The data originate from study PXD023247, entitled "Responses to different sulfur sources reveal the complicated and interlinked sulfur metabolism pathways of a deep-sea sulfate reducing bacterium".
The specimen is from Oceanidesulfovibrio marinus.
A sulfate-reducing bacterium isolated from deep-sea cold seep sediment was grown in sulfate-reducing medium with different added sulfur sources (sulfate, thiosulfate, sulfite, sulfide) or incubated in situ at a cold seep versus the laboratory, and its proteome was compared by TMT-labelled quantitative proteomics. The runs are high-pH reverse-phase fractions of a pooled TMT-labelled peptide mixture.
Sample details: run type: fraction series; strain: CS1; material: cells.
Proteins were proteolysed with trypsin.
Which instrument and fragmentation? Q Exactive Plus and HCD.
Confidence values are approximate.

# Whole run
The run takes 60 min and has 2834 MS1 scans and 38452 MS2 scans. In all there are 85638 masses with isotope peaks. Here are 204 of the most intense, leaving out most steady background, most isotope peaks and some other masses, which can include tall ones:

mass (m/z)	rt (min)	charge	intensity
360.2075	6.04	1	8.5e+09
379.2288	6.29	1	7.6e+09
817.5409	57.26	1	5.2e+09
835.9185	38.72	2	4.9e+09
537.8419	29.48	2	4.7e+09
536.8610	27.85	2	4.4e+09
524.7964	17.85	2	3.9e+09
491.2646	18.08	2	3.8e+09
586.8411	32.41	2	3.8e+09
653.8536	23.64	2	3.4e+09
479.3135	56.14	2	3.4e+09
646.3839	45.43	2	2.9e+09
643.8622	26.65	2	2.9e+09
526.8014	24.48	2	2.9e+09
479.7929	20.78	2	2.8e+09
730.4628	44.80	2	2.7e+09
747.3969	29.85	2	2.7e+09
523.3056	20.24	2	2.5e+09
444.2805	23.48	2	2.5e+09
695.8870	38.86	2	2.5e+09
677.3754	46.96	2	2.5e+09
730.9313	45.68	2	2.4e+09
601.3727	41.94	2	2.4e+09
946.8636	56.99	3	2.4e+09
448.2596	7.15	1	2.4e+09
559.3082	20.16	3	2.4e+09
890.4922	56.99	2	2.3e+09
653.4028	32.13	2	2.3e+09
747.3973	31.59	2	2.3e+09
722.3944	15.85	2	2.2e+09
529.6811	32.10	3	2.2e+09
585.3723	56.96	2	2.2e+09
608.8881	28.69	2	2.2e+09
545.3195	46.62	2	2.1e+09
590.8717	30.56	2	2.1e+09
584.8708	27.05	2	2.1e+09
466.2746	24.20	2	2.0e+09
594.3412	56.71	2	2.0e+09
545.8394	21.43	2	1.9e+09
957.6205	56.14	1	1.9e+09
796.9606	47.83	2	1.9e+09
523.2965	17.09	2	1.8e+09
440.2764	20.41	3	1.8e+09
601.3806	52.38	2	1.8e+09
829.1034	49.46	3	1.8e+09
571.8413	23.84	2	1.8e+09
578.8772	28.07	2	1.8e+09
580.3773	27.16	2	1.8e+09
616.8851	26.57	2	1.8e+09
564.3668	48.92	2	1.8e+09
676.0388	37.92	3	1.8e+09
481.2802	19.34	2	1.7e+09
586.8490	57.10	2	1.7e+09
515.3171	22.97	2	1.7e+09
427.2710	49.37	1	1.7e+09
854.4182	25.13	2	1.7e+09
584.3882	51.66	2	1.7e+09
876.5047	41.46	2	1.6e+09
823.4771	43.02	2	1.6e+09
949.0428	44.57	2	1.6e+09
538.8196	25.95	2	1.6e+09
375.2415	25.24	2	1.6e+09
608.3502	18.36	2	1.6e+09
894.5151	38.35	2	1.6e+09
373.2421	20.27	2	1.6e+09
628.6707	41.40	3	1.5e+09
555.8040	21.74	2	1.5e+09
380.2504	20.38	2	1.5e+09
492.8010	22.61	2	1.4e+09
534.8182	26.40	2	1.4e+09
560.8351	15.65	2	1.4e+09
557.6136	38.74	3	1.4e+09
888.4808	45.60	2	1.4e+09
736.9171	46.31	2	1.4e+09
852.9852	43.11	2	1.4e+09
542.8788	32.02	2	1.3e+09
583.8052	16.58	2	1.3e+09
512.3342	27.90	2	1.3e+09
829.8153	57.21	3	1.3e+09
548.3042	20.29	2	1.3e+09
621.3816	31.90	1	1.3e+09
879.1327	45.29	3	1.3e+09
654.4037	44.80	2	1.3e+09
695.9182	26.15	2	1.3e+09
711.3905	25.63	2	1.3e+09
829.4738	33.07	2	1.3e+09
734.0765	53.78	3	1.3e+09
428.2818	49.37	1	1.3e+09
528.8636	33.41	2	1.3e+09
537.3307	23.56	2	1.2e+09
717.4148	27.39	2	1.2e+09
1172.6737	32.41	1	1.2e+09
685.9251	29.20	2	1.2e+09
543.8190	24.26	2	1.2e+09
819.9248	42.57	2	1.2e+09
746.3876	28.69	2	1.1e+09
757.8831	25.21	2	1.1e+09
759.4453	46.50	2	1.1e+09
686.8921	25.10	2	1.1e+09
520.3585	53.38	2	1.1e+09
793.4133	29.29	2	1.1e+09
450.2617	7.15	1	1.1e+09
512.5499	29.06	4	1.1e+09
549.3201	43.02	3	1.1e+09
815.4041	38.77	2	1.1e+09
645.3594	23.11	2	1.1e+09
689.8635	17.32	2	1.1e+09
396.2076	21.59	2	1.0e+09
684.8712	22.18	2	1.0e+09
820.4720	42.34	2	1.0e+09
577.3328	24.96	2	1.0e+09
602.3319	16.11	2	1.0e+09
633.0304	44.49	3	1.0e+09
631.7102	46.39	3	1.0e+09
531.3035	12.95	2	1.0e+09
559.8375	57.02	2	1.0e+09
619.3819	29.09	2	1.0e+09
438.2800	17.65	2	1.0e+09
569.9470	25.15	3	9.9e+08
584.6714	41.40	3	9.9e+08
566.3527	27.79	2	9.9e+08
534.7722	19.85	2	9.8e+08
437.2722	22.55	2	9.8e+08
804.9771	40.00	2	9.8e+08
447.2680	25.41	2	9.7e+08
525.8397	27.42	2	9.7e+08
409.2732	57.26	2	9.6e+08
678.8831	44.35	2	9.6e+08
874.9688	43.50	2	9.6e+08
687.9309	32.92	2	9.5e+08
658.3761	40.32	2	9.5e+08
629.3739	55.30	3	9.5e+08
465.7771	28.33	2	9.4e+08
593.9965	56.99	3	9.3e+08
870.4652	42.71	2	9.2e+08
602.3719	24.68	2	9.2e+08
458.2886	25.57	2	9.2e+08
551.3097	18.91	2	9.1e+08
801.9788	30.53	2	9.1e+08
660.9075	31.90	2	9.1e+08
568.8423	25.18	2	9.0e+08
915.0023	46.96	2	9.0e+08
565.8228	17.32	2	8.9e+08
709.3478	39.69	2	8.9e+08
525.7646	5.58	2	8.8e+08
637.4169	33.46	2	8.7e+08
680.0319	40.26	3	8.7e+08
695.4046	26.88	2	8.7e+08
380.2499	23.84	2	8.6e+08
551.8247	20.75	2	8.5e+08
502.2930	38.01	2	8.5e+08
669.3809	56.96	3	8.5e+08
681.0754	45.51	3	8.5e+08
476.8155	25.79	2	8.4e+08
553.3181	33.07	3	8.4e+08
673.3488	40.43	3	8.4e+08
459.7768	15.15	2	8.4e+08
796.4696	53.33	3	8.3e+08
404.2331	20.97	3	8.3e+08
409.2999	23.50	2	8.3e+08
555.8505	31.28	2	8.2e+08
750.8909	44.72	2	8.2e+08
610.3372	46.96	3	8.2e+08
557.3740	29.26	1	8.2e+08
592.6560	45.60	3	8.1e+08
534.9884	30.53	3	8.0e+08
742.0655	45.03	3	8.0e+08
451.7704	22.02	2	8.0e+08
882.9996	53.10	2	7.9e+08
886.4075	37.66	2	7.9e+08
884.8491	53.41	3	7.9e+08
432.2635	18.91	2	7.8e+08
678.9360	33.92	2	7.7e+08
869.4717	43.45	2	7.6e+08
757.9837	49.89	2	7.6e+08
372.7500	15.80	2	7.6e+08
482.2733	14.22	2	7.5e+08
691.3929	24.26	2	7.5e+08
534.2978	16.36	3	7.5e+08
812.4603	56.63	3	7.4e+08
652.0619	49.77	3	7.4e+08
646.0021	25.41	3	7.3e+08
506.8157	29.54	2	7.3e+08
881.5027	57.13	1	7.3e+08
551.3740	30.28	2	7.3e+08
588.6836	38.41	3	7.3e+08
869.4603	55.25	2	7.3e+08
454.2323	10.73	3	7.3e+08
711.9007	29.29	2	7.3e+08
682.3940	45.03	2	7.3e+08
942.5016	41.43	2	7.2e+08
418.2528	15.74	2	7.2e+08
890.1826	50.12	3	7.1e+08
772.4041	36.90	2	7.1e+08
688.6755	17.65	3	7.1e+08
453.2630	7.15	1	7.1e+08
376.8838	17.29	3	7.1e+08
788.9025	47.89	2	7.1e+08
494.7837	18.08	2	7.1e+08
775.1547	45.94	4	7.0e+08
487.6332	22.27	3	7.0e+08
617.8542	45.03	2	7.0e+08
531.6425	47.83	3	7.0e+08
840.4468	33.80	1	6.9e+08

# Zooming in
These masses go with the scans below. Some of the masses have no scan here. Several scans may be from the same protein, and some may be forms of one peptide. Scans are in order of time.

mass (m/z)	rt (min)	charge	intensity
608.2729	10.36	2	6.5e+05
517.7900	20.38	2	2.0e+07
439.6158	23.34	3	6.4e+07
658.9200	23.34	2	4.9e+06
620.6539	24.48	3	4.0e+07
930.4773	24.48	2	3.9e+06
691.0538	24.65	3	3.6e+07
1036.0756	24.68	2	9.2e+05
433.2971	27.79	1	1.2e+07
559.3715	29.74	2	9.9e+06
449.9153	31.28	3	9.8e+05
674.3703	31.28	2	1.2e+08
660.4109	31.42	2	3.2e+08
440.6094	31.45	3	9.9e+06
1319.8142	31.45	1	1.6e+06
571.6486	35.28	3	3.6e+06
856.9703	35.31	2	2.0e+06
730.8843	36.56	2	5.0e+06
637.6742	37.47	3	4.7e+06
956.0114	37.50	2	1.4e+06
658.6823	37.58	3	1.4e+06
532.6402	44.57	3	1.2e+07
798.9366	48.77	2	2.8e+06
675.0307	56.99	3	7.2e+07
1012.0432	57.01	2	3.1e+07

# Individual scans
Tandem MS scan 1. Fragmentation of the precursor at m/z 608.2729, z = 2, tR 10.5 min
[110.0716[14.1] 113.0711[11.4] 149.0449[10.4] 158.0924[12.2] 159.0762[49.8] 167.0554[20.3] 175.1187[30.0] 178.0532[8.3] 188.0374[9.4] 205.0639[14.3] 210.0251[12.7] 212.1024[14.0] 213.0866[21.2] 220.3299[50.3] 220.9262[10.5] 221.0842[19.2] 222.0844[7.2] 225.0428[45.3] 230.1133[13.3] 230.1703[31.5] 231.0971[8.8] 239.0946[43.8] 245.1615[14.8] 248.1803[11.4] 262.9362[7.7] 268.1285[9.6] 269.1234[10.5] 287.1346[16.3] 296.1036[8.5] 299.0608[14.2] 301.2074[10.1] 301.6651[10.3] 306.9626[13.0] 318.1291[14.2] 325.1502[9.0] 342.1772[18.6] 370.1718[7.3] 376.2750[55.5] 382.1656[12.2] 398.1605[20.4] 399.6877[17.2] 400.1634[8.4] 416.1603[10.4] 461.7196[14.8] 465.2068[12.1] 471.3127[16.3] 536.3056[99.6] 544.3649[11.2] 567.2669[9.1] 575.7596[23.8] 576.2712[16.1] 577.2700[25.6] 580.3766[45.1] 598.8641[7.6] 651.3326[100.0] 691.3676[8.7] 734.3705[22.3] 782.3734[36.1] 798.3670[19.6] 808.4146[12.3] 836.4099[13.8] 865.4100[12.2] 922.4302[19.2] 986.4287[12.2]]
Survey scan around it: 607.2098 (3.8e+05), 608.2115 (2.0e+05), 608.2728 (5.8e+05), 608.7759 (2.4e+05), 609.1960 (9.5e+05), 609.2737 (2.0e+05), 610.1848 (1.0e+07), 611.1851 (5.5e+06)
Peak labels: y1 at 376.2750, y2 at 536.3056, y3 at 651.3326, y4 at 798.3670, y4^2 at 399.6877, y5^2 at 465.2068, y6 at 986.4287, b2 at 159.0762, b3 at 230.1133, b4 at 287.1346, y4-CH4SO at 734.3705, y5-CH4SO at 865.4100, y6-CH4SO at 922.4302, b3-H2O at 212.1024, b4-H2O at 269.1234, b5-H2O at 400.1634, prec-CH4SO^2 at 576.2712, intact tag at 230.1703
Peptide call: TGAGMM[Oxidation]DC[Carbamidomethyl]K[TMT6plex] (prob. 75%); TGAGM[Oxidation]MDC[Carbamidomethyl]K[TMT6plex] (prob. 20%)
The doubt is over which residue is modified.
Protein: Elongation factor Ts (tsf, A0A6P1ZKE4)

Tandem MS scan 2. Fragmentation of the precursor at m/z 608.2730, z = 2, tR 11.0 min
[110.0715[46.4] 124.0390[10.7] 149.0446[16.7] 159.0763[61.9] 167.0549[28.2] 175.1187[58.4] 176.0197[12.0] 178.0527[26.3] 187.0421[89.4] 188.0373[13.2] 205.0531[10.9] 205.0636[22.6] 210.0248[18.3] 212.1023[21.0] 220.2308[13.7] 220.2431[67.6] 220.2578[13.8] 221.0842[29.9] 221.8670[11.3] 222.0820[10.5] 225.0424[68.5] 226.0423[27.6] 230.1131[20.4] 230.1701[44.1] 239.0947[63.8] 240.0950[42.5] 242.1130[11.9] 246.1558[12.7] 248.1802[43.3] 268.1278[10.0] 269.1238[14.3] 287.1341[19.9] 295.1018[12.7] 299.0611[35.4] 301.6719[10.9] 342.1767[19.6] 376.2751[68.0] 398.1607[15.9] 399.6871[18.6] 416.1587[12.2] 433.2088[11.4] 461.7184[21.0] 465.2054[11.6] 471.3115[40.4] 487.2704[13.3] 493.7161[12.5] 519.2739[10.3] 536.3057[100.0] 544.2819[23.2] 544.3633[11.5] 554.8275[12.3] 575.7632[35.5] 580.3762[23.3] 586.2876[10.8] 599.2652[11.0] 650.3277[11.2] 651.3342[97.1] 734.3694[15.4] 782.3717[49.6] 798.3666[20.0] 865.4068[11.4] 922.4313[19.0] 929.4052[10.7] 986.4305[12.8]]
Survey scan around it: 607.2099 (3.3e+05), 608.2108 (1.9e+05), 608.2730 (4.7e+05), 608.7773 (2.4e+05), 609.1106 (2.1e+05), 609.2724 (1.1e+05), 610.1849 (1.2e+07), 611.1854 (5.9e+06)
Peak labels: y1 at 376.2751, y2 at 536.3057, y3 at 651.3342, y4 at 782.3717, y5 at 929.4052, y5^2 at 465.2054, y6 at 986.4305, y6^2 at 493.7161, b2 at 159.0763, b3 at 230.1131, b4 at 287.1341, y2-NH3 at 519.2739, y5-CH4SO at 865.4068, y5-CH4SO^2 at 433.2088, y6-CH4SO at 922.4313, y6-CH4SO^2 at 461.7184, b3-H2O at 212.1023, b4-H2O at 269.1238, b5-H2O at 416.1587, prec-H2O^2 at 599.2652, intact tag at 230.1701
Peptide call: TGAGM[Oxidation]MDC[Carbamidomethyl]K[TMT6plex] (prob. 75%); TGAGMM[Oxidation]DC[Carbamidomethyl]K[TMT6plex] (prob. 20%)
The doubt is over which residue is modified.
Protein: Elongation factor Ts (tsf, A0A6P1ZKE4)

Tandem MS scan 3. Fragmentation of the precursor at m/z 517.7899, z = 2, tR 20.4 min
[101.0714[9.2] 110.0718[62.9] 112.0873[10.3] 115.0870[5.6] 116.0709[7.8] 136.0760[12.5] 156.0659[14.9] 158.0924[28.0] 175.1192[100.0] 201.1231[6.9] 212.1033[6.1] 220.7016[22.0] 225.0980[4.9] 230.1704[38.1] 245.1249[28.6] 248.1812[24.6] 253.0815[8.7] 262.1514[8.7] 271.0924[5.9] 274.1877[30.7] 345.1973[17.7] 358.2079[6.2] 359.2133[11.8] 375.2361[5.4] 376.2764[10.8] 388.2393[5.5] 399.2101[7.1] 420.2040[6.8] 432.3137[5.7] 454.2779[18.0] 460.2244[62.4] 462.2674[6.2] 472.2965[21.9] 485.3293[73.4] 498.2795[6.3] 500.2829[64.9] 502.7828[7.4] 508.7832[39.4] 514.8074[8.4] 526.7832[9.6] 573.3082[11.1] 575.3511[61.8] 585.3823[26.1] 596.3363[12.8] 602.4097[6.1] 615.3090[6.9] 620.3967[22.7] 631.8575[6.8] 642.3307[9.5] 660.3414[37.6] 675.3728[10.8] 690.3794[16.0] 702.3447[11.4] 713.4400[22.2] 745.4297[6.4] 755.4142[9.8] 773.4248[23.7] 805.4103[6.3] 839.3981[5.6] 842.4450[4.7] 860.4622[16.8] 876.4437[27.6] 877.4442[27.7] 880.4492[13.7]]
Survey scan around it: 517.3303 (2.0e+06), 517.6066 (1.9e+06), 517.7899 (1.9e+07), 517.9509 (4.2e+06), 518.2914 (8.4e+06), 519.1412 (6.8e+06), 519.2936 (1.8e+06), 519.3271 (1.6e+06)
Peak labels: y1 at 175.1192, y2 at 262.1514, y3 at 375.2361, y4 at 462.2674, y5 at 575.3511, y6 at 690.3794, b1 at 345.1973, b2 at 460.2244, b3 at 573.3082, b4 at 660.3414, b5 at 773.4248, b6 at 860.4622, y1-NH3 at 158.0924, y2-NH3 at 245.1249, y3-NH3 at 358.2079, b4-H2O at 642.3307, b5-H2O at 755.4142, b6-H2O at 842.4450, a5 at 745.4297, prec-H2O^2 at 508.7832, imm(R-NH3) at 112.0873, intact tag at 230.1704
Peptide call: [TMT6plex]-DDLSLSR (prob. 99%)
Protein: AraC family transcriptional regulator (DQK91_16460, A0A6P1ZET1)
Probably co-isolated: [TMT6plex]-ELLQHSDPEVR (3+, m/z 517.95): y2 at 274.1877, b2 at 472.2965, y4 at 500.2829, b3 at 585.3823, y5 at 615.3090, y6 at 702.3447, b4 at 713.4400, y7 at 839.3981

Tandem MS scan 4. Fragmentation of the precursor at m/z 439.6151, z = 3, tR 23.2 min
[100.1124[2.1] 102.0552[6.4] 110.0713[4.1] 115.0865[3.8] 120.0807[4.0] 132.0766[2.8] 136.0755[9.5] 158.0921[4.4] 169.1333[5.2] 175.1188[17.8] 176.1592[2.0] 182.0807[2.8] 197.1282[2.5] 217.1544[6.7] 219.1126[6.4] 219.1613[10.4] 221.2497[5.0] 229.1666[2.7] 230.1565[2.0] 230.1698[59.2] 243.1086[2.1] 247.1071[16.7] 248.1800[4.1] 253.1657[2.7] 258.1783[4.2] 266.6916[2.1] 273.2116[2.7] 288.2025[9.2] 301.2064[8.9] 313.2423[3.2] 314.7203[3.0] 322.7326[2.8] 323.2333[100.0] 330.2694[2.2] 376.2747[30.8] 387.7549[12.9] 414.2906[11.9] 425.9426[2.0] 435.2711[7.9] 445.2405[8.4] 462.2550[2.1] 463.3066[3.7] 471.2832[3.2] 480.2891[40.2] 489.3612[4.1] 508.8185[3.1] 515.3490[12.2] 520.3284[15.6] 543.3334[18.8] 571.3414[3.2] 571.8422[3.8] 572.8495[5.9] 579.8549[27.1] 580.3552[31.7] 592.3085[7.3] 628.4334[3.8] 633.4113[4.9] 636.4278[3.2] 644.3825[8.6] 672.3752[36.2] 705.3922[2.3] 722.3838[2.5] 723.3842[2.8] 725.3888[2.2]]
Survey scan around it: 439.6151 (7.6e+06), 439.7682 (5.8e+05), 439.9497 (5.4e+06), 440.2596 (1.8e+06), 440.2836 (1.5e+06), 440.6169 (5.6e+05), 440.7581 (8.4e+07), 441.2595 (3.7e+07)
Peak labels: y1 at 376.2747, y2^2 at 266.6916, y3^2 at 323.2333, y4^2 at 387.7549, y6^2 at 508.8185, b1 at 301.2064, b2 at 414.2906, b3 at 543.3334, b4 at 672.3752, b6^2 at 471.2832, y2-NH3^2 at 258.1783, y3-NH3 at 628.4334, y3-NH3^2 at 314.7203, a1 at 273.2116, a4 at 644.3825, imm(E) at 102.0552, intact tag at 230.1698
Peptide call: [TMT6plex]-AIEELRK[TMT6plex] (prob. 99%)
Protein: Elongation factor Ts (tsf, A0A6P1ZKE4)

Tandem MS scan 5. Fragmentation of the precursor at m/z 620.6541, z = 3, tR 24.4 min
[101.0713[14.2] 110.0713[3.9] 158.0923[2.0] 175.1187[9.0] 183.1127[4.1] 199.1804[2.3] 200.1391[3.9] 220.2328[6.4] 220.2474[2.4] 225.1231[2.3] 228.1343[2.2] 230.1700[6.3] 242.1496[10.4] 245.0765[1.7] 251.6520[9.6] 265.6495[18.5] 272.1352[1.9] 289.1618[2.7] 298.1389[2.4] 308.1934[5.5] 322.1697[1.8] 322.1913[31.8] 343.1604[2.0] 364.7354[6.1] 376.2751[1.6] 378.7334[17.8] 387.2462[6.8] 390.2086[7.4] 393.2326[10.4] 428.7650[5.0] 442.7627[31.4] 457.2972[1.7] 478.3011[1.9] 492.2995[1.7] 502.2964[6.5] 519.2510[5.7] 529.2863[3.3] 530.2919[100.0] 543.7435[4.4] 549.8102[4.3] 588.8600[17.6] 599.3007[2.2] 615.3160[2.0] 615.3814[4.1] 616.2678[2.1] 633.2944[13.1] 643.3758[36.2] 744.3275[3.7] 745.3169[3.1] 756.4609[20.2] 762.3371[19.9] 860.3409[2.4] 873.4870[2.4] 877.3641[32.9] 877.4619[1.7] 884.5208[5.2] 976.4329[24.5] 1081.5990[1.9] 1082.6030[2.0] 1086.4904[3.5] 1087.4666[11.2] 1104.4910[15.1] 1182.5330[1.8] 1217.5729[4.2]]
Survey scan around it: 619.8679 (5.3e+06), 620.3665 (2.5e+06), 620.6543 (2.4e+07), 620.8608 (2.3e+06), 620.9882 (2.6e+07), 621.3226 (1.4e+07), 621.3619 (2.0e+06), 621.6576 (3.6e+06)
Peak labels: y1 at 175.1187, y2 at 289.1618, y3 at 390.2086, y4 at 519.2510, y5 at 633.2944, y6 at 762.3371, y7 at 877.3641, y8 at 976.4329, y9 at 1104.4910, y10 at 1217.5729, b1 at 393.2326, b2 at 530.2919, b2^2 at 265.6495, b3 at 643.3758, b3^2 at 322.1913, b4 at 756.4609, b4^2 at 378.7334, b5 at 884.5208, b5^2 at 442.7627, b6^2 at 492.2995, b7^2 at 549.8102, y1-NH3 at 158.0923, y2-NH3 at 272.1352, y5-NH3 at 616.2678, y6-H2O at 744.3275, y6-NH3 at 745.3169, y7-NH3 at 860.3409, y9-NH3 at 1087.4666, y9-H2O^2 at 543.7435, a2 at 502.2964, a3 at 615.3814, internal QV-CO at 200.1391, internal QV at 228.1343, internal LQ at 242.1496, internal DE at 245.0765, internal QVD at 343.1604, imm(Q) at 101.0713, imm(H) at 110.0713, intact tag at 230.1700
Peptide call: [TMT6plex]-YHILQVDENETNR (prob. 99%)
Protein: Universal stress protein (DQK91_14310, A0A6P1ZG32)

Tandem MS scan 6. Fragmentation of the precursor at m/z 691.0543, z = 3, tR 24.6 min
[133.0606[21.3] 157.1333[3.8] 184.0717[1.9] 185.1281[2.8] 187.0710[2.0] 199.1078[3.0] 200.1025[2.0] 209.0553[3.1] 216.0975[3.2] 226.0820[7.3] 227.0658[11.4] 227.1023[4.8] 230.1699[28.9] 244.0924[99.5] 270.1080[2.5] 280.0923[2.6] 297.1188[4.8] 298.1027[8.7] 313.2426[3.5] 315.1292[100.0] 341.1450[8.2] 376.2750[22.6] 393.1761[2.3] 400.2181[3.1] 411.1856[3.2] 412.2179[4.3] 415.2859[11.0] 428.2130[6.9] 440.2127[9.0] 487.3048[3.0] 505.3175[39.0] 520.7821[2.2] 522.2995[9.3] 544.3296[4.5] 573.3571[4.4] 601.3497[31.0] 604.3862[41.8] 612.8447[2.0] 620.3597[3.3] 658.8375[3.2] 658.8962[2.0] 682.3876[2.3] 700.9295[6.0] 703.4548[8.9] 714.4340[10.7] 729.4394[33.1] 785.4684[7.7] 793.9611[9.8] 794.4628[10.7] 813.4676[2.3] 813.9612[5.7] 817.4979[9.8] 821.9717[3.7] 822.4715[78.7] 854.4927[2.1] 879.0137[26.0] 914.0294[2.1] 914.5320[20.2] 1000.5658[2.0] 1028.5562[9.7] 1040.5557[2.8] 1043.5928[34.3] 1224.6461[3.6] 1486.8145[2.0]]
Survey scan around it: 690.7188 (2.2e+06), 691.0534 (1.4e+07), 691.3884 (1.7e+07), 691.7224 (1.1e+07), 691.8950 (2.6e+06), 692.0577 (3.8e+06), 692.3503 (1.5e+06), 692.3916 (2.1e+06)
Peak labels: y1 at 376.2750, y2 at 505.3175, y3 at 604.3862, y4 at 703.4548, y5 at 817.4979, y7 at 1043.5928, y7^2 at 522.2995, y8^2 at 700.9295, y9^2 at 729.4394, y10^2 at 793.9611, y11^2 at 822.4715, y12^2 at 879.0137, y13^2 at 914.5320, b2 at 244.0924, b3 at 315.1292, b4 at 428.2130, b8 at 1028.5562, y2-H2O at 487.3048, y11-H2O^2 at 813.4676, y11-NH3^2 at 813.9612, b2-H2O at 226.0820, b2-NH3 at 227.0658, b3-H2O at 297.1188, b3-NH3 at 298.1027, b4-NH3 at 411.1856, a2 at 216.0975, a4 at 400.2181, a8 at 1000.5658, internal AL-CO at 157.1333, internal AL at 185.1281, internal GE at 187.0710, internal PE-CO at 199.1078, internal QA at 200.1025, internal PE at 227.1023, internal PEN at 341.1450, internal GK[TMT6plex] at 415.2859, internal PENV at 440.2127, internal EGK[TMT6plex] at 544.3296, internal GEGK[TMT6plex] at 601.3497, intact tag at 230.1699, y10^2 M+1 at 794.4628
Peptide call: DQALGEGK[TMT6plex]PENVVEK[TMT6plex] (prob. 99%)
Protein: Elongation factor Ts (tsf, A0A6P1ZKE4)

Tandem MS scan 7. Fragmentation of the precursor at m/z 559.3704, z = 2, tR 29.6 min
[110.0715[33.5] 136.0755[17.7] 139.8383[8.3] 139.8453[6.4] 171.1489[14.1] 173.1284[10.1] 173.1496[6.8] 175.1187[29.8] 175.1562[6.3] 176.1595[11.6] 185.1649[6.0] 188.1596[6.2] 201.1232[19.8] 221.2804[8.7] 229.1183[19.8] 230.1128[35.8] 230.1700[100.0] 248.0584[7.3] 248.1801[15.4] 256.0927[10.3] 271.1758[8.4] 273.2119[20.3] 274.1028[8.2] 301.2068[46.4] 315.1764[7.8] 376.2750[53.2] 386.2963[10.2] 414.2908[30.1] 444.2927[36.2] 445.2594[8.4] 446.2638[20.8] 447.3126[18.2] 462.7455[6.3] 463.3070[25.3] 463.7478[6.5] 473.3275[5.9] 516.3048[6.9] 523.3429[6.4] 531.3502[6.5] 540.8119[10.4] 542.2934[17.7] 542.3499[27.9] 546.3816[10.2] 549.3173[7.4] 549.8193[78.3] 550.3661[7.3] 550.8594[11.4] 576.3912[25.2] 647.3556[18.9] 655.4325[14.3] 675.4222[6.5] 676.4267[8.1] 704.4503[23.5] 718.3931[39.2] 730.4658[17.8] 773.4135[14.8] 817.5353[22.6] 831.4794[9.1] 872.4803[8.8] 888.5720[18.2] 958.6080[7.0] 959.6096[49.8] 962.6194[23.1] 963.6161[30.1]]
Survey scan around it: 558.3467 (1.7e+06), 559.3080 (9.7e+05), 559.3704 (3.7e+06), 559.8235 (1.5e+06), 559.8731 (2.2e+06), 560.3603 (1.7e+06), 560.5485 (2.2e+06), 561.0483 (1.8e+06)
Peak labels: y1 at 376.2750, y2 at 463.3070, y6 at 817.5353, b1 at 301.2068, b5 at 655.4325, a1 at 273.2119, prec-H2O^2 at 550.3661, prec-NH3^2 at 550.8594, intact tag at 230.1700
Peptide call: [TMT6plex]-AALAVSK[TMT6plex] (prob. 45%); [TMT6plex]-ALAAVSK[TMT6plex] (prob. 40%)
The peaks leave doubt about the order of one residue pair.
Protein: Deoxyribodipyrimidine photo-lyase (E8L03_13635, A0ABX6NH77), if the peptide is right

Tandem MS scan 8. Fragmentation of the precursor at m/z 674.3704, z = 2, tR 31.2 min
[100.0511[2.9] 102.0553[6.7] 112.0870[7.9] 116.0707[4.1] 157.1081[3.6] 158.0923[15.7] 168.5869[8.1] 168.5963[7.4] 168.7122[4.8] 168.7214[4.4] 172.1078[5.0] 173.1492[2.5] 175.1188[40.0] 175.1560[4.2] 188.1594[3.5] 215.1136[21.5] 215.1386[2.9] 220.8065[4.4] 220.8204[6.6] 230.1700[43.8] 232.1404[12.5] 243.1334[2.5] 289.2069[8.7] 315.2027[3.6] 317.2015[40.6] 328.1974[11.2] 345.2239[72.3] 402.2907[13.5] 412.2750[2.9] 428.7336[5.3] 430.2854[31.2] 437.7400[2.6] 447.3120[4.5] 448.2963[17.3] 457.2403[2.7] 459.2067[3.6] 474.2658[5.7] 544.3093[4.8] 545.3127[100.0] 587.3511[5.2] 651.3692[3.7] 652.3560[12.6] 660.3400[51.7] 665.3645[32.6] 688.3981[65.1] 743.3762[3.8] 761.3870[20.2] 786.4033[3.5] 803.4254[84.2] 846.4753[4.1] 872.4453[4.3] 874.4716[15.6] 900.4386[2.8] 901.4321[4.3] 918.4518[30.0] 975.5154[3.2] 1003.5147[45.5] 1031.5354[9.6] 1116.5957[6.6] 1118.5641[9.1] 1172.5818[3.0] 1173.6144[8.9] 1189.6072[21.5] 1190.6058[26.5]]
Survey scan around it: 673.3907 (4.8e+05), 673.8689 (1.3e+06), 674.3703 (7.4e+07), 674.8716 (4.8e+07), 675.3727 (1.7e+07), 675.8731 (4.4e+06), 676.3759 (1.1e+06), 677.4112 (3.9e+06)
Peak labels: y1 at 175.1188, y2 at 232.1404, y3 at 345.2239, y4 at 474.2658, y5 at 587.3511, y6 at 688.3981, y7 at 803.4254, y8 at 918.4518, y9 at 1031.5354, b1 at 317.2015, b2 at 430.2854, b3 at 545.3127, b4 at 660.3400, b5 at 761.3870, b6 at 874.4716, b7 at 1003.5147, b8 at 1116.5957, b9 at 1173.6144, y1-H2O at 157.1081, y1-NH3 at 158.0923, y2-NH3 at 215.1136, y3-NH3 at 328.1974, y4-NH3 at 457.2403, y7-NH3 at 786.4033, y8-H2O at 900.4386, y8-NH3 at 901.4321, b2-H2O at 412.2750, b5-H2O at 743.3762, a1 at 289.2069, a2 at 402.2907, a6 at 846.4753, a7 at 975.5154, prec-H2O^2 at 665.3645, internal TI at 215.1386, internal IE at 243.1334, internal DTIE at 459.2067, imm(E) at 102.0553, imm(R-NH3) at 112.0870, intact tag at 230.1700
Peptide call: [TMT6plex]-SLN[Deamidated]DTIEIGR (prob. 99%)
Protein: Elongation factor Ts (tsf, A0A6P1ZKE4)

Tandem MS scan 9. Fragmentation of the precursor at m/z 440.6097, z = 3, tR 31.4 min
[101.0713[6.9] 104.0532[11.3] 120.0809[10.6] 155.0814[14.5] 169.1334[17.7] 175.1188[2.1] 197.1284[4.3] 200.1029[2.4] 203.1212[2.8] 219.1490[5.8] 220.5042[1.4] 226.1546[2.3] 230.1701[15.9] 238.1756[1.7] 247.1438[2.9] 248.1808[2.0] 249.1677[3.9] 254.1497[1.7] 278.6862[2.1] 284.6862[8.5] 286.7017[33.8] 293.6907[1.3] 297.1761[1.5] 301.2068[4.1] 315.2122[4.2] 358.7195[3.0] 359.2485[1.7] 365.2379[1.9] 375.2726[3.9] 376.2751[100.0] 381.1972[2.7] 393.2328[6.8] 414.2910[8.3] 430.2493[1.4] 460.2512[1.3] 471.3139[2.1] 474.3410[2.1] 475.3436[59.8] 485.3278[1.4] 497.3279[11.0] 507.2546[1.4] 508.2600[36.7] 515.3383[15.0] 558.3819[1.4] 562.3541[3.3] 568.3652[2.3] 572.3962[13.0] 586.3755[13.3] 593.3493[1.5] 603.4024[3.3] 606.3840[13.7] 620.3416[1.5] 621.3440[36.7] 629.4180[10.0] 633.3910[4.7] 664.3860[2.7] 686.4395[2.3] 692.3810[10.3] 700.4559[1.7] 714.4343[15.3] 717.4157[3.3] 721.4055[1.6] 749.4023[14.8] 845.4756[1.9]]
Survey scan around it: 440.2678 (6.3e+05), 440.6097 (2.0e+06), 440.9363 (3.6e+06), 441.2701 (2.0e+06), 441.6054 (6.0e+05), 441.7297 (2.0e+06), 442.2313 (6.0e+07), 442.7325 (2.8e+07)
Peak labels: y1 at 376.2751, y2 at 475.3436, y2^2 at 238.1756, y3 at 606.3840, b1 at 301.2068, b2 at 414.2910, b3 at 515.3383, b4 at 586.3755, b5 at 714.4343, b6 at 845.4756, y1-NH3 at 359.2485, y4-NH3 at 717.4157, b3-H2O at 497.3279, b4-H2O at 568.3652, a4 at 558.3819, a5 at 686.4395, internal AQ at 200.1029, imm(Q) at 101.0713, imm(M) at 104.0532, intact tag at 230.1701
Peptide call: [TMT6plex]-AITAQMVK[TMT6plex] (prob. 99%)
Protein: Elongation factor Ts (tsf, A0A6P1ZKE4)

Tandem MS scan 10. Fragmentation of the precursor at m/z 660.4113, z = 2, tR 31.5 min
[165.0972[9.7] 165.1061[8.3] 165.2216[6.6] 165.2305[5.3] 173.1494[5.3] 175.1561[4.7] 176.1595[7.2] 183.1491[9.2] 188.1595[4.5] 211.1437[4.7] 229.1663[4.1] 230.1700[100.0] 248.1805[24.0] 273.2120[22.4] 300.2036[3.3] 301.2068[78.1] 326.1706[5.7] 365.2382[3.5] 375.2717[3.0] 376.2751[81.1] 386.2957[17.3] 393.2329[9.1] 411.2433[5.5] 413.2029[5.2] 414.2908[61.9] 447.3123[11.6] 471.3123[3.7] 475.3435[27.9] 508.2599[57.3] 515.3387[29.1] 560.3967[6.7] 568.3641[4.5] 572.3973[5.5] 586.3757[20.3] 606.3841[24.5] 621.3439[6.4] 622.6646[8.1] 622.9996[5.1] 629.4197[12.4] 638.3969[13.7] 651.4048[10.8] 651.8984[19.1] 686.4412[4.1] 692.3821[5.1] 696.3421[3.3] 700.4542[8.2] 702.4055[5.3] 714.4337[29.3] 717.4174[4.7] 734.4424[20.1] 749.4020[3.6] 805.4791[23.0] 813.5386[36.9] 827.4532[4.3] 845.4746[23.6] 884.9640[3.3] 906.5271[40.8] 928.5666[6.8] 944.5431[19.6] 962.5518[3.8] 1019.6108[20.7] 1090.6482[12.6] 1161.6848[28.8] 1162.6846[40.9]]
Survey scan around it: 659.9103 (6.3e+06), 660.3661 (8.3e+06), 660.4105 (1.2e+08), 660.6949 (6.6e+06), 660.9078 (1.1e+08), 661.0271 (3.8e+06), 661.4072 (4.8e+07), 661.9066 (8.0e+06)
Same neutral mass as scan 9, at another charge and at about the same time. Recurring here: that scan's b2, b3, b4, b5, b6, y1, y2 and y3.
Peak labels: y1 at 376.2751, y2 at 475.3435, y3 at 606.3841, y4 at 734.4424, y5 at 805.4791, y6 at 906.5271, y7 at 1019.6108, b1 at 301.2068, b2 at 414.2908, b3 at 515.3387, b4 at 586.3757, b5 at 714.4337, b6 at 845.4746, b7 at 944.5431, y4-NH3 at 717.4174, b4-H2O at 568.3641, a1 at 273.2120, a2 at 386.2957, a5 at 686.4412, prec-H2O^2 at 651.4048, prec-NH3^2 at 651.8984, intact tag at 230.1700
Peptide call: [TMT6plex]-AITAQMVK[TMT6plex] (prob. 99%)
Protein: Elongation factor Ts (tsf, A0A6P1ZKE4)
Probably co-isolated: [TMT6plex]-YNLAGPVK[TMT6plex] (2+, m/z 660.41): y3 at 572.3973, y4 at 629.4197, y5 at 700.4542, y6 at 813.5386

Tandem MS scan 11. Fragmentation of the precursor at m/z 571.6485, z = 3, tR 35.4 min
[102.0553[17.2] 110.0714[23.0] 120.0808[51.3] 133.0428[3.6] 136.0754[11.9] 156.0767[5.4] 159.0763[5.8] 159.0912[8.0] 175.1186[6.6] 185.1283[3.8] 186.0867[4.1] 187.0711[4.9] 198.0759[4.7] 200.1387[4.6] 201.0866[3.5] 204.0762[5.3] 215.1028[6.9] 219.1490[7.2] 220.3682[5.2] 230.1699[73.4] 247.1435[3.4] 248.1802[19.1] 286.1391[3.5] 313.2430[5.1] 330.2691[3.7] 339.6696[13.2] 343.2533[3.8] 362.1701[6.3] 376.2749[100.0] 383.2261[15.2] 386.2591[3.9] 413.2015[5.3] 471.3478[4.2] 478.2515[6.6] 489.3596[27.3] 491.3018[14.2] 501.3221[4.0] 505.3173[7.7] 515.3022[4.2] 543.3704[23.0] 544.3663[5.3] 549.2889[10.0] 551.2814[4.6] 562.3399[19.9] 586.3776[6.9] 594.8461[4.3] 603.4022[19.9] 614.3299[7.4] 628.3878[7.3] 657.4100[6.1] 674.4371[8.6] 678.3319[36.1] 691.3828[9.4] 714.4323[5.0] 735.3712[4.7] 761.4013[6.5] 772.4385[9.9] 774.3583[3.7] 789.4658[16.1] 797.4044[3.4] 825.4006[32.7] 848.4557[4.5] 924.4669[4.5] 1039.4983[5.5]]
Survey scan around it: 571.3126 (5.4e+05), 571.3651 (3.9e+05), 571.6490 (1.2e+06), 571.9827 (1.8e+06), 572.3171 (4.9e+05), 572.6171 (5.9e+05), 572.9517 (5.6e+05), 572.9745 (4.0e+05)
Peak labels: y1 at 376.2749, y2 at 489.3596, y3 at 603.4022, y4 at 674.4371, y5 at 789.4658, b2 at 478.2515, b3 at 549.2889, b4 at 678.3319, b5 at 825.4006, b6 at 924.4669, b7 at 1039.4983, y2-H2O at 471.3478, y3-NH3 at 586.3776, y4-NH3 at 657.4100, y5-NH3 at 772.4385, b4-CH4SO at 614.3299, b5-CH4SO at 761.4013, a5 at 797.4044, internal DA-CO at 159.0763, internal AN at 186.0867, internal DA at 187.0711, internal AE at 201.0866, internal VD at 215.1028, internal FV-CO at 219.1490, internal FV at 247.1435, internal VDA at 286.1391, internal FVD at 362.1701, imm(E) at 102.0553, imm(F) at 120.0808, intact tag at 230.1699
Peptide call: [TMT6plex]-TM[Oxidation]AEFVDANLK[TMT6plex] (prob. 99%)
Protein: Universal stress protein (DQK91_14310, A0A6P1ZG32)

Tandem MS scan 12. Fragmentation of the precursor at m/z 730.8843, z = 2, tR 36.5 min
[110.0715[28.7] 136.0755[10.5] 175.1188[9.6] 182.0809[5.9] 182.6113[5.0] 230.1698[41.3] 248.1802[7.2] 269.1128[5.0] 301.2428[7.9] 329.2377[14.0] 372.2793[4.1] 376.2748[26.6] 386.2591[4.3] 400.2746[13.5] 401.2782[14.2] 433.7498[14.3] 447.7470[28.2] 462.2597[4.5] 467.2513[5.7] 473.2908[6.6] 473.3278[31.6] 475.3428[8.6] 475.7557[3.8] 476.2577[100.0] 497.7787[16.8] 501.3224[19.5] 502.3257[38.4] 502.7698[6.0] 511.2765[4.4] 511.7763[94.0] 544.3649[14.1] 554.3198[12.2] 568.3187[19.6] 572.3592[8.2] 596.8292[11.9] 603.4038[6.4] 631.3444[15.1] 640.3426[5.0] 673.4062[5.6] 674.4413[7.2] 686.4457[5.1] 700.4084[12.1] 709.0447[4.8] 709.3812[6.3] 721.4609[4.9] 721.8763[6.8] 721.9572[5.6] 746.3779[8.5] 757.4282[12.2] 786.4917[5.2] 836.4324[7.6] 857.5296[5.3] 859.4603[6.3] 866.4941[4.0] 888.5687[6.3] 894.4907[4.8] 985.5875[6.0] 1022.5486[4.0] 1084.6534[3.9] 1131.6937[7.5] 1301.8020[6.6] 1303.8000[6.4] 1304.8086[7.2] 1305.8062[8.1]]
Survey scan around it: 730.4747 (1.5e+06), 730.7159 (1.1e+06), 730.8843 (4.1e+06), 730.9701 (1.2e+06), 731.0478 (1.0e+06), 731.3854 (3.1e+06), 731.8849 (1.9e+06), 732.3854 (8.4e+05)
Peak labels: y1 at 182.0809, y2 at 269.1128, b4 at 700.4084, b5 at 757.4282, b6 at 894.4907, b6^2 at 447.7470, b7^2 at 476.2577, b8 at 1022.5486, b8^2 at 511.7763, b9^2 at 568.3187, b10^2 at 596.8292, b11^2 at 640.3426, b7-H2O^2 at 467.2513, b8-H2O^2 at 502.7698, b11-H2O^2 at 631.3444, a6 at 866.4941, prec-H2O^2 at 721.8763, imm(H) at 110.0715, imm(Y) at 136.0755, intact tag at 230.1698
Peptide call: [TMT6plex]-IELDGHGAIGSY (prob. 99%)
Protein: Elongation factor Ts (tsf, A0A6P1ZKE4)

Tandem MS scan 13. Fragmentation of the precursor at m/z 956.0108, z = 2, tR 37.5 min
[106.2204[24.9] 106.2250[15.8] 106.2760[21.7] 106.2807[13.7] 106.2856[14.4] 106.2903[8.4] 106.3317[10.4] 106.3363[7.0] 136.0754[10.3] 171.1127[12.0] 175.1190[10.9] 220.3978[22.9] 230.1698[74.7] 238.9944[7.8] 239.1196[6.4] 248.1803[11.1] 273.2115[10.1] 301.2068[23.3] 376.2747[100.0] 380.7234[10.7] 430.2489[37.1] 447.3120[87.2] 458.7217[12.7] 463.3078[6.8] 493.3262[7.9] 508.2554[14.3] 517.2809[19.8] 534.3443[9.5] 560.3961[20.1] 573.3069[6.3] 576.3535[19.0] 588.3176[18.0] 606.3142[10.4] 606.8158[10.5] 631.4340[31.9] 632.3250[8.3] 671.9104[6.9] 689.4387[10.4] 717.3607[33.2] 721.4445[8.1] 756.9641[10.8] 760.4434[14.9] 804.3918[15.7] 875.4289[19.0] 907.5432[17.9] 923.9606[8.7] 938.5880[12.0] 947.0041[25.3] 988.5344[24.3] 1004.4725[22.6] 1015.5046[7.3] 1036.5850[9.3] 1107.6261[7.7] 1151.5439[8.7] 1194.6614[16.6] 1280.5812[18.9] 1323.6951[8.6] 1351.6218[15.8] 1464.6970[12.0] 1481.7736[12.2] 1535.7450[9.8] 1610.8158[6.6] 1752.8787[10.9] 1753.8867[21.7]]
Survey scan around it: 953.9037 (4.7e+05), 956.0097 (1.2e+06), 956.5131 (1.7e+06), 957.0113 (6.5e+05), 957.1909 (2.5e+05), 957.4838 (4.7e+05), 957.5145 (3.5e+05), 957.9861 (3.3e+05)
Peak labels: y1 at 376.2747, y2 at 447.3120, y3 at 560.3961, y4 at 631.4340, y6 at 907.5432, y7 at 1036.5850, y8 at 1107.6261, y9 at 1194.6614, y10 at 1323.6951, y12 at 1481.7736, y13 at 1610.8158, b1 at 301.2068, b2 at 430.2489, b3 at 517.2809, b4 at 588.3176, b5 at 717.3607, b6 at 804.3918, b7 at 875.4289, b8 at 1004.4725, b9 at 1151.5439, b10 at 1280.5812, b11 at 1351.6218, b12 at 1464.6970, b13 at 1535.7450, a1 at 273.2115, prec-H2O^2 at 947.0041, intact tag at 230.1698
Peptide call: [TMT6plex]-AESAESAEFQ[Deamidated]ALAK[TMT6plex] (prob. 99%)
Protein: Elongation factor Ts (tsf, A0A6P1ZKE4)

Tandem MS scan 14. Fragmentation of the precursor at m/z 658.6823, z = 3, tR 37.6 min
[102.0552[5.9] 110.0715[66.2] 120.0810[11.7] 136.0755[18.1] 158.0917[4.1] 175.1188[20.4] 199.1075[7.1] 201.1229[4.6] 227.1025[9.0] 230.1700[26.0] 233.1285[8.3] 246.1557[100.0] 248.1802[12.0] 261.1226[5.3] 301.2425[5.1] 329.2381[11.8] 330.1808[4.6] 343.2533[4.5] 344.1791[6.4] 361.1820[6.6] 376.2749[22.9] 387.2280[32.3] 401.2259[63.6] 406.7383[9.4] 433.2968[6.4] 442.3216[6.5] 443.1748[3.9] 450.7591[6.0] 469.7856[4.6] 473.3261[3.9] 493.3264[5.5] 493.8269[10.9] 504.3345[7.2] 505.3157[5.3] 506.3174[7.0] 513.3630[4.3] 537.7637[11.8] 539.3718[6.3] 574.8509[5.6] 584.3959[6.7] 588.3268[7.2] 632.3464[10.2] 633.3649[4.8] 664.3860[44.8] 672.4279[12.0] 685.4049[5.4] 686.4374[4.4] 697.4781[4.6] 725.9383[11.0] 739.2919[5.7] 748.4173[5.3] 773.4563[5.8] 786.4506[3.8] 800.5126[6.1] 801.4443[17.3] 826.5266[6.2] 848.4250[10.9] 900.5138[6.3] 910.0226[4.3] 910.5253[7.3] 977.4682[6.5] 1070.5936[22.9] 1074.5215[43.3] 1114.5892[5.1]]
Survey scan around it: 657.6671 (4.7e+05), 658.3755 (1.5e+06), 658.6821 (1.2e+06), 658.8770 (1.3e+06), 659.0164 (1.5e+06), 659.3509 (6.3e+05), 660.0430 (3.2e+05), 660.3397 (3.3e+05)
Peak labels: y1 at 175.1188, y5 at 632.3464, y7 at 848.4250, y8 at 977.4682, y9 at 1074.5215, y9^2 at 537.7637, b1 at 343.2533, b2 at 506.3174, b4 at 664.3860, b5 at 801.4443, b5^2 at 401.2259, b6 at 900.5138, b6^2 at 450.7591, y1-NH3 at 158.0917, internal PE-CO at 199.1075, internal PE at 227.1025, internal PETD at 443.1748, imm(E) at 102.0552, imm(H) at 110.0715, imm(Y) at 136.0755, intact tag at 230.1700
Peptide call: [TMT6plex]-IYTGHVPETDWSALR (prob. 99%)
Protein: Deoxyribodipyrimidine photo-lyase (E8L03_13635, A0ABX6NH77)

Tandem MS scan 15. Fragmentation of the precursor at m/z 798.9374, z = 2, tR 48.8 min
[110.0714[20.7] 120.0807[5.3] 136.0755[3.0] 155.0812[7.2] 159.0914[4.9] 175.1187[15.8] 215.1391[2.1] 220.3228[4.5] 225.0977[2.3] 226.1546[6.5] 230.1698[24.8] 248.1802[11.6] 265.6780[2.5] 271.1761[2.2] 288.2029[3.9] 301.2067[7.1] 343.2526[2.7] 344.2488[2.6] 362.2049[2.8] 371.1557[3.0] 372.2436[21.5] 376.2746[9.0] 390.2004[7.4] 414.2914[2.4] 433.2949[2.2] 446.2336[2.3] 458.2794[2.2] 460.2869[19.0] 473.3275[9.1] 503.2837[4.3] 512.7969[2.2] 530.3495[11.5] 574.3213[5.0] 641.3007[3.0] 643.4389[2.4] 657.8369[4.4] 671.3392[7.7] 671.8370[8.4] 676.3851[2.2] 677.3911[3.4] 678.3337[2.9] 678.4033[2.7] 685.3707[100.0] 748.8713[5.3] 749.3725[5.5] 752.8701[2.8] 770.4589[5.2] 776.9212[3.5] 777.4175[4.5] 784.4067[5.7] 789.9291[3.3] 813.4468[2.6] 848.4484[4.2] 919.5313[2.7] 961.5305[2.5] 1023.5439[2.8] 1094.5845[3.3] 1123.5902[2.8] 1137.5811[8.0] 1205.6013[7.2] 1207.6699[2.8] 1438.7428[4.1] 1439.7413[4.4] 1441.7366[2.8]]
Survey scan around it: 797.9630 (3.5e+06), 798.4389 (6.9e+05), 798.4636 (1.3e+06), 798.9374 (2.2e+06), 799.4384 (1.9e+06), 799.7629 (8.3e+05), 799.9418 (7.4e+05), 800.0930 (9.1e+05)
Peak labels: y1 at 175.1187, y2 at 288.2029, y4 at 460.2869, y9 at 1023.5439, y10 at 1094.5845, y11 at 1207.6699, b1 at 390.2004, b2 at 503.2837, b3 at 574.3213, b8 at 1137.5811, y2-NH3 at 271.1761, a1 at 362.2049, prec-H2O^2 at 789.9291, imm(F) at 120.0807, intact tag at 230.1698
Peptide call: [TMT6plex]-C[Carbamidomethyl]LASTFLDATIR (prob. 99%)
Protein: Deoxyribodipyrimidine photo-lyase (E8L03_13635, A0ABX6NH77)

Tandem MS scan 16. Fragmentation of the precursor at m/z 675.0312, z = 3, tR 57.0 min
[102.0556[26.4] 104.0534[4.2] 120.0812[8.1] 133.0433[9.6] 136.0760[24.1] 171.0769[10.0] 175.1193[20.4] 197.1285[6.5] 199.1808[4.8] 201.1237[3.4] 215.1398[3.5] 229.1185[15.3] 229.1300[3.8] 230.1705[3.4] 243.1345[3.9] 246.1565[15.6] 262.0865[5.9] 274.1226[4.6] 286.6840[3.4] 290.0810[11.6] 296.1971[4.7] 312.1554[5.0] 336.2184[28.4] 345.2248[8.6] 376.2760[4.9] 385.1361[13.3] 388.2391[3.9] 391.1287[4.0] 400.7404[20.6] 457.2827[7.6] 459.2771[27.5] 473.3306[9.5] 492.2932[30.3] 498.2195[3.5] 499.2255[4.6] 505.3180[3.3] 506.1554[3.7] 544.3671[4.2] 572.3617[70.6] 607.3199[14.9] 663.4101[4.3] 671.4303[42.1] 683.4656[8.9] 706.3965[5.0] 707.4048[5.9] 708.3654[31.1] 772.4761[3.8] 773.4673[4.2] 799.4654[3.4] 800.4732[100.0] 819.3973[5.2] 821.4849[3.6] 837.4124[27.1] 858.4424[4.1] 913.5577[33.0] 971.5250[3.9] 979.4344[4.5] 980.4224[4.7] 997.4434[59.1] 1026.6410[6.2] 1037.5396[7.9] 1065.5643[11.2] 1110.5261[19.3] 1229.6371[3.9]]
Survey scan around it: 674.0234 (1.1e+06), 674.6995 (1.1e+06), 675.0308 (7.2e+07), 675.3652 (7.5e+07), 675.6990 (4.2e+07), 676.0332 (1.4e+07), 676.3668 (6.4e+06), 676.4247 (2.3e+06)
Peak labels: y1 at 175.1193, y2 at 246.1565, y3 at 345.2248, y4 at 492.2932, y5 at 607.3199, y6 at 708.3654, y7 at 837.4124, y8 at 997.4434, y8^2 at 499.2255, y9 at 1110.5261, b2 at 388.2391, b3 at 459.2771, b4 at 572.3617, b5 at 671.4303, b6 at 800.4732, b7 at 913.5577, b8 at 1026.6410, y2-NH3 at 229.1300, y7-H2O at 819.3973, y8-H2O at 979.4344, y8-NH3 at 980.4224, a4 at 544.3671, a6 at 772.4761, internal VE-CO at 201.1237, internal EL-CO at 215.1398, internal VE at 229.1185, internal EL at 243.1345, internal C[Carbamidomethyl]E-CO at 262.0865, internal LC[Carbamidomethyl] at 274.1226, internal C[Carbamidomethyl]E at 290.0810, internal C[Carbamidomethyl]ET at 391.1287, internal C[Carbamidomethyl]ETD at 506.1554, imm(E) at 102.0556, imm(F) at 120.0812, imm(C(cam)) at 133.0433, intact tag at 230.1705
Peptide call: [TMT6plex]-SAAIVELLC[Carbamidomethyl]ETDFVAR (prob. 99%)
Protein: Elongation factor Ts (tsf, A0A6P1ZKE4)

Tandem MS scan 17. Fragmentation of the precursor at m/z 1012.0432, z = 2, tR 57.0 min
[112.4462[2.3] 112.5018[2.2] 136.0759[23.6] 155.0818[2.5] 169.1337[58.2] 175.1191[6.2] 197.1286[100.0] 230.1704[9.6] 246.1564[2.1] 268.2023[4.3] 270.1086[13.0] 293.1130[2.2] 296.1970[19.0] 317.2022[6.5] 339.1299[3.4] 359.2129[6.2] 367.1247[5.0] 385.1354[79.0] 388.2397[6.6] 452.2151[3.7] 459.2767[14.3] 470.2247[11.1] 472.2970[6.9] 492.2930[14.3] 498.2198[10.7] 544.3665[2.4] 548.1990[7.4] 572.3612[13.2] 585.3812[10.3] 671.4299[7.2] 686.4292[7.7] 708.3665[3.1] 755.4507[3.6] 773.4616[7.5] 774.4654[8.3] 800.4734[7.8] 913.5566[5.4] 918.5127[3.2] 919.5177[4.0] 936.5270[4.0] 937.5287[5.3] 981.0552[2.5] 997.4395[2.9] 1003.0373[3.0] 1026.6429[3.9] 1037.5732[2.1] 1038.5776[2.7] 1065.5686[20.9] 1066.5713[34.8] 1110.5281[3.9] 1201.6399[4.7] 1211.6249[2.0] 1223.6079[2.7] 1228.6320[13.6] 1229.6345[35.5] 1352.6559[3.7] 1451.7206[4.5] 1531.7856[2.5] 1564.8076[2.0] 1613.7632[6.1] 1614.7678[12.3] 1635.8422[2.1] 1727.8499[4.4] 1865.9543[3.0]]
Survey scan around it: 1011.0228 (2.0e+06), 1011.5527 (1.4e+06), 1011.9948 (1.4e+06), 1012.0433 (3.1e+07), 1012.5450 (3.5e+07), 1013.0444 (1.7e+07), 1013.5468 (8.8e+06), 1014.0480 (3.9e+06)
Same neutral mass as scan 16, at another charge and at about the same time. The peaks in common include that scan's b7, b8, y1, y2, y4, y6, y8 and y9.
Peak labels: y1 at 175.1191, y2 at 246.1564, y4 at 492.2930, y6 at 708.3665, y8 at 997.4395, y9 at 1110.5281, y10 at 1223.6079, y11 at 1352.6559, y12 at 1451.7206, y13 at 1564.8076, y14 at 1635.8422, b1 at 317.2022, b2 at 388.2397, b3 at 459.2767, b4 at 572.3612, b5 at 671.4299, b6 at 800.4734, b7 at 913.5566, b8 at 1026.6429, b12 at 1531.7856, a4 at 544.3665, prec-H2O^2 at 1003.0373, intact tag at 230.1704
Peptide call: [TMT6plex]-SAAIVELLC[Carbamidomethyl]ETDFVAR (prob. 99%)
Protein: Elongation factor Ts (tsf, A0A6P1ZKE4)

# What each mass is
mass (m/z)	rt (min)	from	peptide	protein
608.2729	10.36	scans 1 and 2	TGAGMM[Oxidation]DC[Carbamidomethyl]K[TMT6plex] (site uncertain)	tsf
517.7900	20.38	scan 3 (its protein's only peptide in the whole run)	[TMT6plex]-DDLSLSR	AraC family transcriptional regulator (A0A6P1ZET1) (rests on one peptide)
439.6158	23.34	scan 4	[TMT6plex]-AIEELRK[TMT6plex]	tsf
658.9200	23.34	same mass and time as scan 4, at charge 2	[TMT6plex]-AIEELRK[TMT6plex]	tsf
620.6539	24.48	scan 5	[TMT6plex]-YHILQVDENETNR	Universal stress protein (A0A6P1ZG32)
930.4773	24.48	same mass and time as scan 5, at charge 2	[TMT6plex]-YHILQVDENETNR	Universal stress protein (A0A6P1ZG32)
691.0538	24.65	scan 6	DQALGEGK[TMT6plex]PENVVEK[TMT6plex]	tsf
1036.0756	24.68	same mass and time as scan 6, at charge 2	DQALGEGK[TMT6plex]PENVVEK[TMT6plex]	tsf
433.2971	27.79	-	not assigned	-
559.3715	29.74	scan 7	[TMT6plex]-AALAVSK[TMT6plex] (only a guess)	Deoxyribodipyrimidine photo-lyase (A0ABX6NH77), if the peptide is right
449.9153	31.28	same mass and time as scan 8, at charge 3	[TMT6plex]-SLN[Deamidated]DTIEIGR	tsf
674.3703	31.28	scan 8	[TMT6plex]-SLN[Deamidated]DTIEIGR	tsf
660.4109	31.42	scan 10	[TMT6plex]-AITAQMVK[TMT6plex]	tsf
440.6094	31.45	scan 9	[TMT6plex]-AITAQMVK[TMT6plex]	tsf
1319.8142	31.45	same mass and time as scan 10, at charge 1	[TMT6plex]-AITAQMVK[TMT6plex]	tsf
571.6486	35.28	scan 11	[TMT6plex]-TM[Oxidation]AEFVDANLK[TMT6plex]	Universal stress protein (A0A6P1ZG32)
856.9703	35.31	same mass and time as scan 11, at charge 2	[TMT6plex]-TM[Oxidation]AEFVDANLK[TMT6plex]	Universal stress protein (A0A6P1ZG32)
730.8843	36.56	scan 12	[TMT6plex]-IELDGHGAIGSY	tsf
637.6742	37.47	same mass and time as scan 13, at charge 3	[TMT6plex]-AESAESAEFQ[Deamidated]ALAK[TMT6plex]	tsf
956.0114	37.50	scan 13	[TMT6plex]-AESAESAEFQ[Deamidated]ALAK[TMT6plex]	tsf
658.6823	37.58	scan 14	[TMT6plex]-IYTGHVPETDWSALR	Deoxyribodipyrimidine photo-lyase (A0ABX6NH77)
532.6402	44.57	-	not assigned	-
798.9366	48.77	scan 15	[TMT6plex]-C[Carbamidomethyl]LASTFLDATIR	Deoxyribodipyrimidine photo-lyase (A0ABX6NH77)
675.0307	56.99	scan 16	[TMT6plex]-SAAIVELLC[Carbamidomethyl]ETDFVAR	tsf
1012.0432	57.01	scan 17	[TMT6plex]-SAAIVELLC[Carbamidomethyl]ETDFVAR	tsf

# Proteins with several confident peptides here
- Scans 1, 2, 4, 6, 8, 9, 10, 12, 13, 16 and 17: 8 peptides of Elongation factor Ts (tsf, A0A6P1ZKE4). These scans cover residues 2-9, 15-23, 36-42, 70-85, 156-167, 185-198, 231-245 and 283-292 of its 303 residues.
- Scans 5 and 11: 2 peptides of Universal stress protein (DQK91_14310, A0A6P1ZG32). These scans cover residues 47-59 and 71-81 of its 149 residues.
- Scans 14 and 15: 2 peptides of Deoxyribodipyrimidine photo-lyase (E8L03_13635, A0ABX6NH77). These scans cover residues 55-66 and 186-200 of its 458 residues. Scan 7 may belong here too.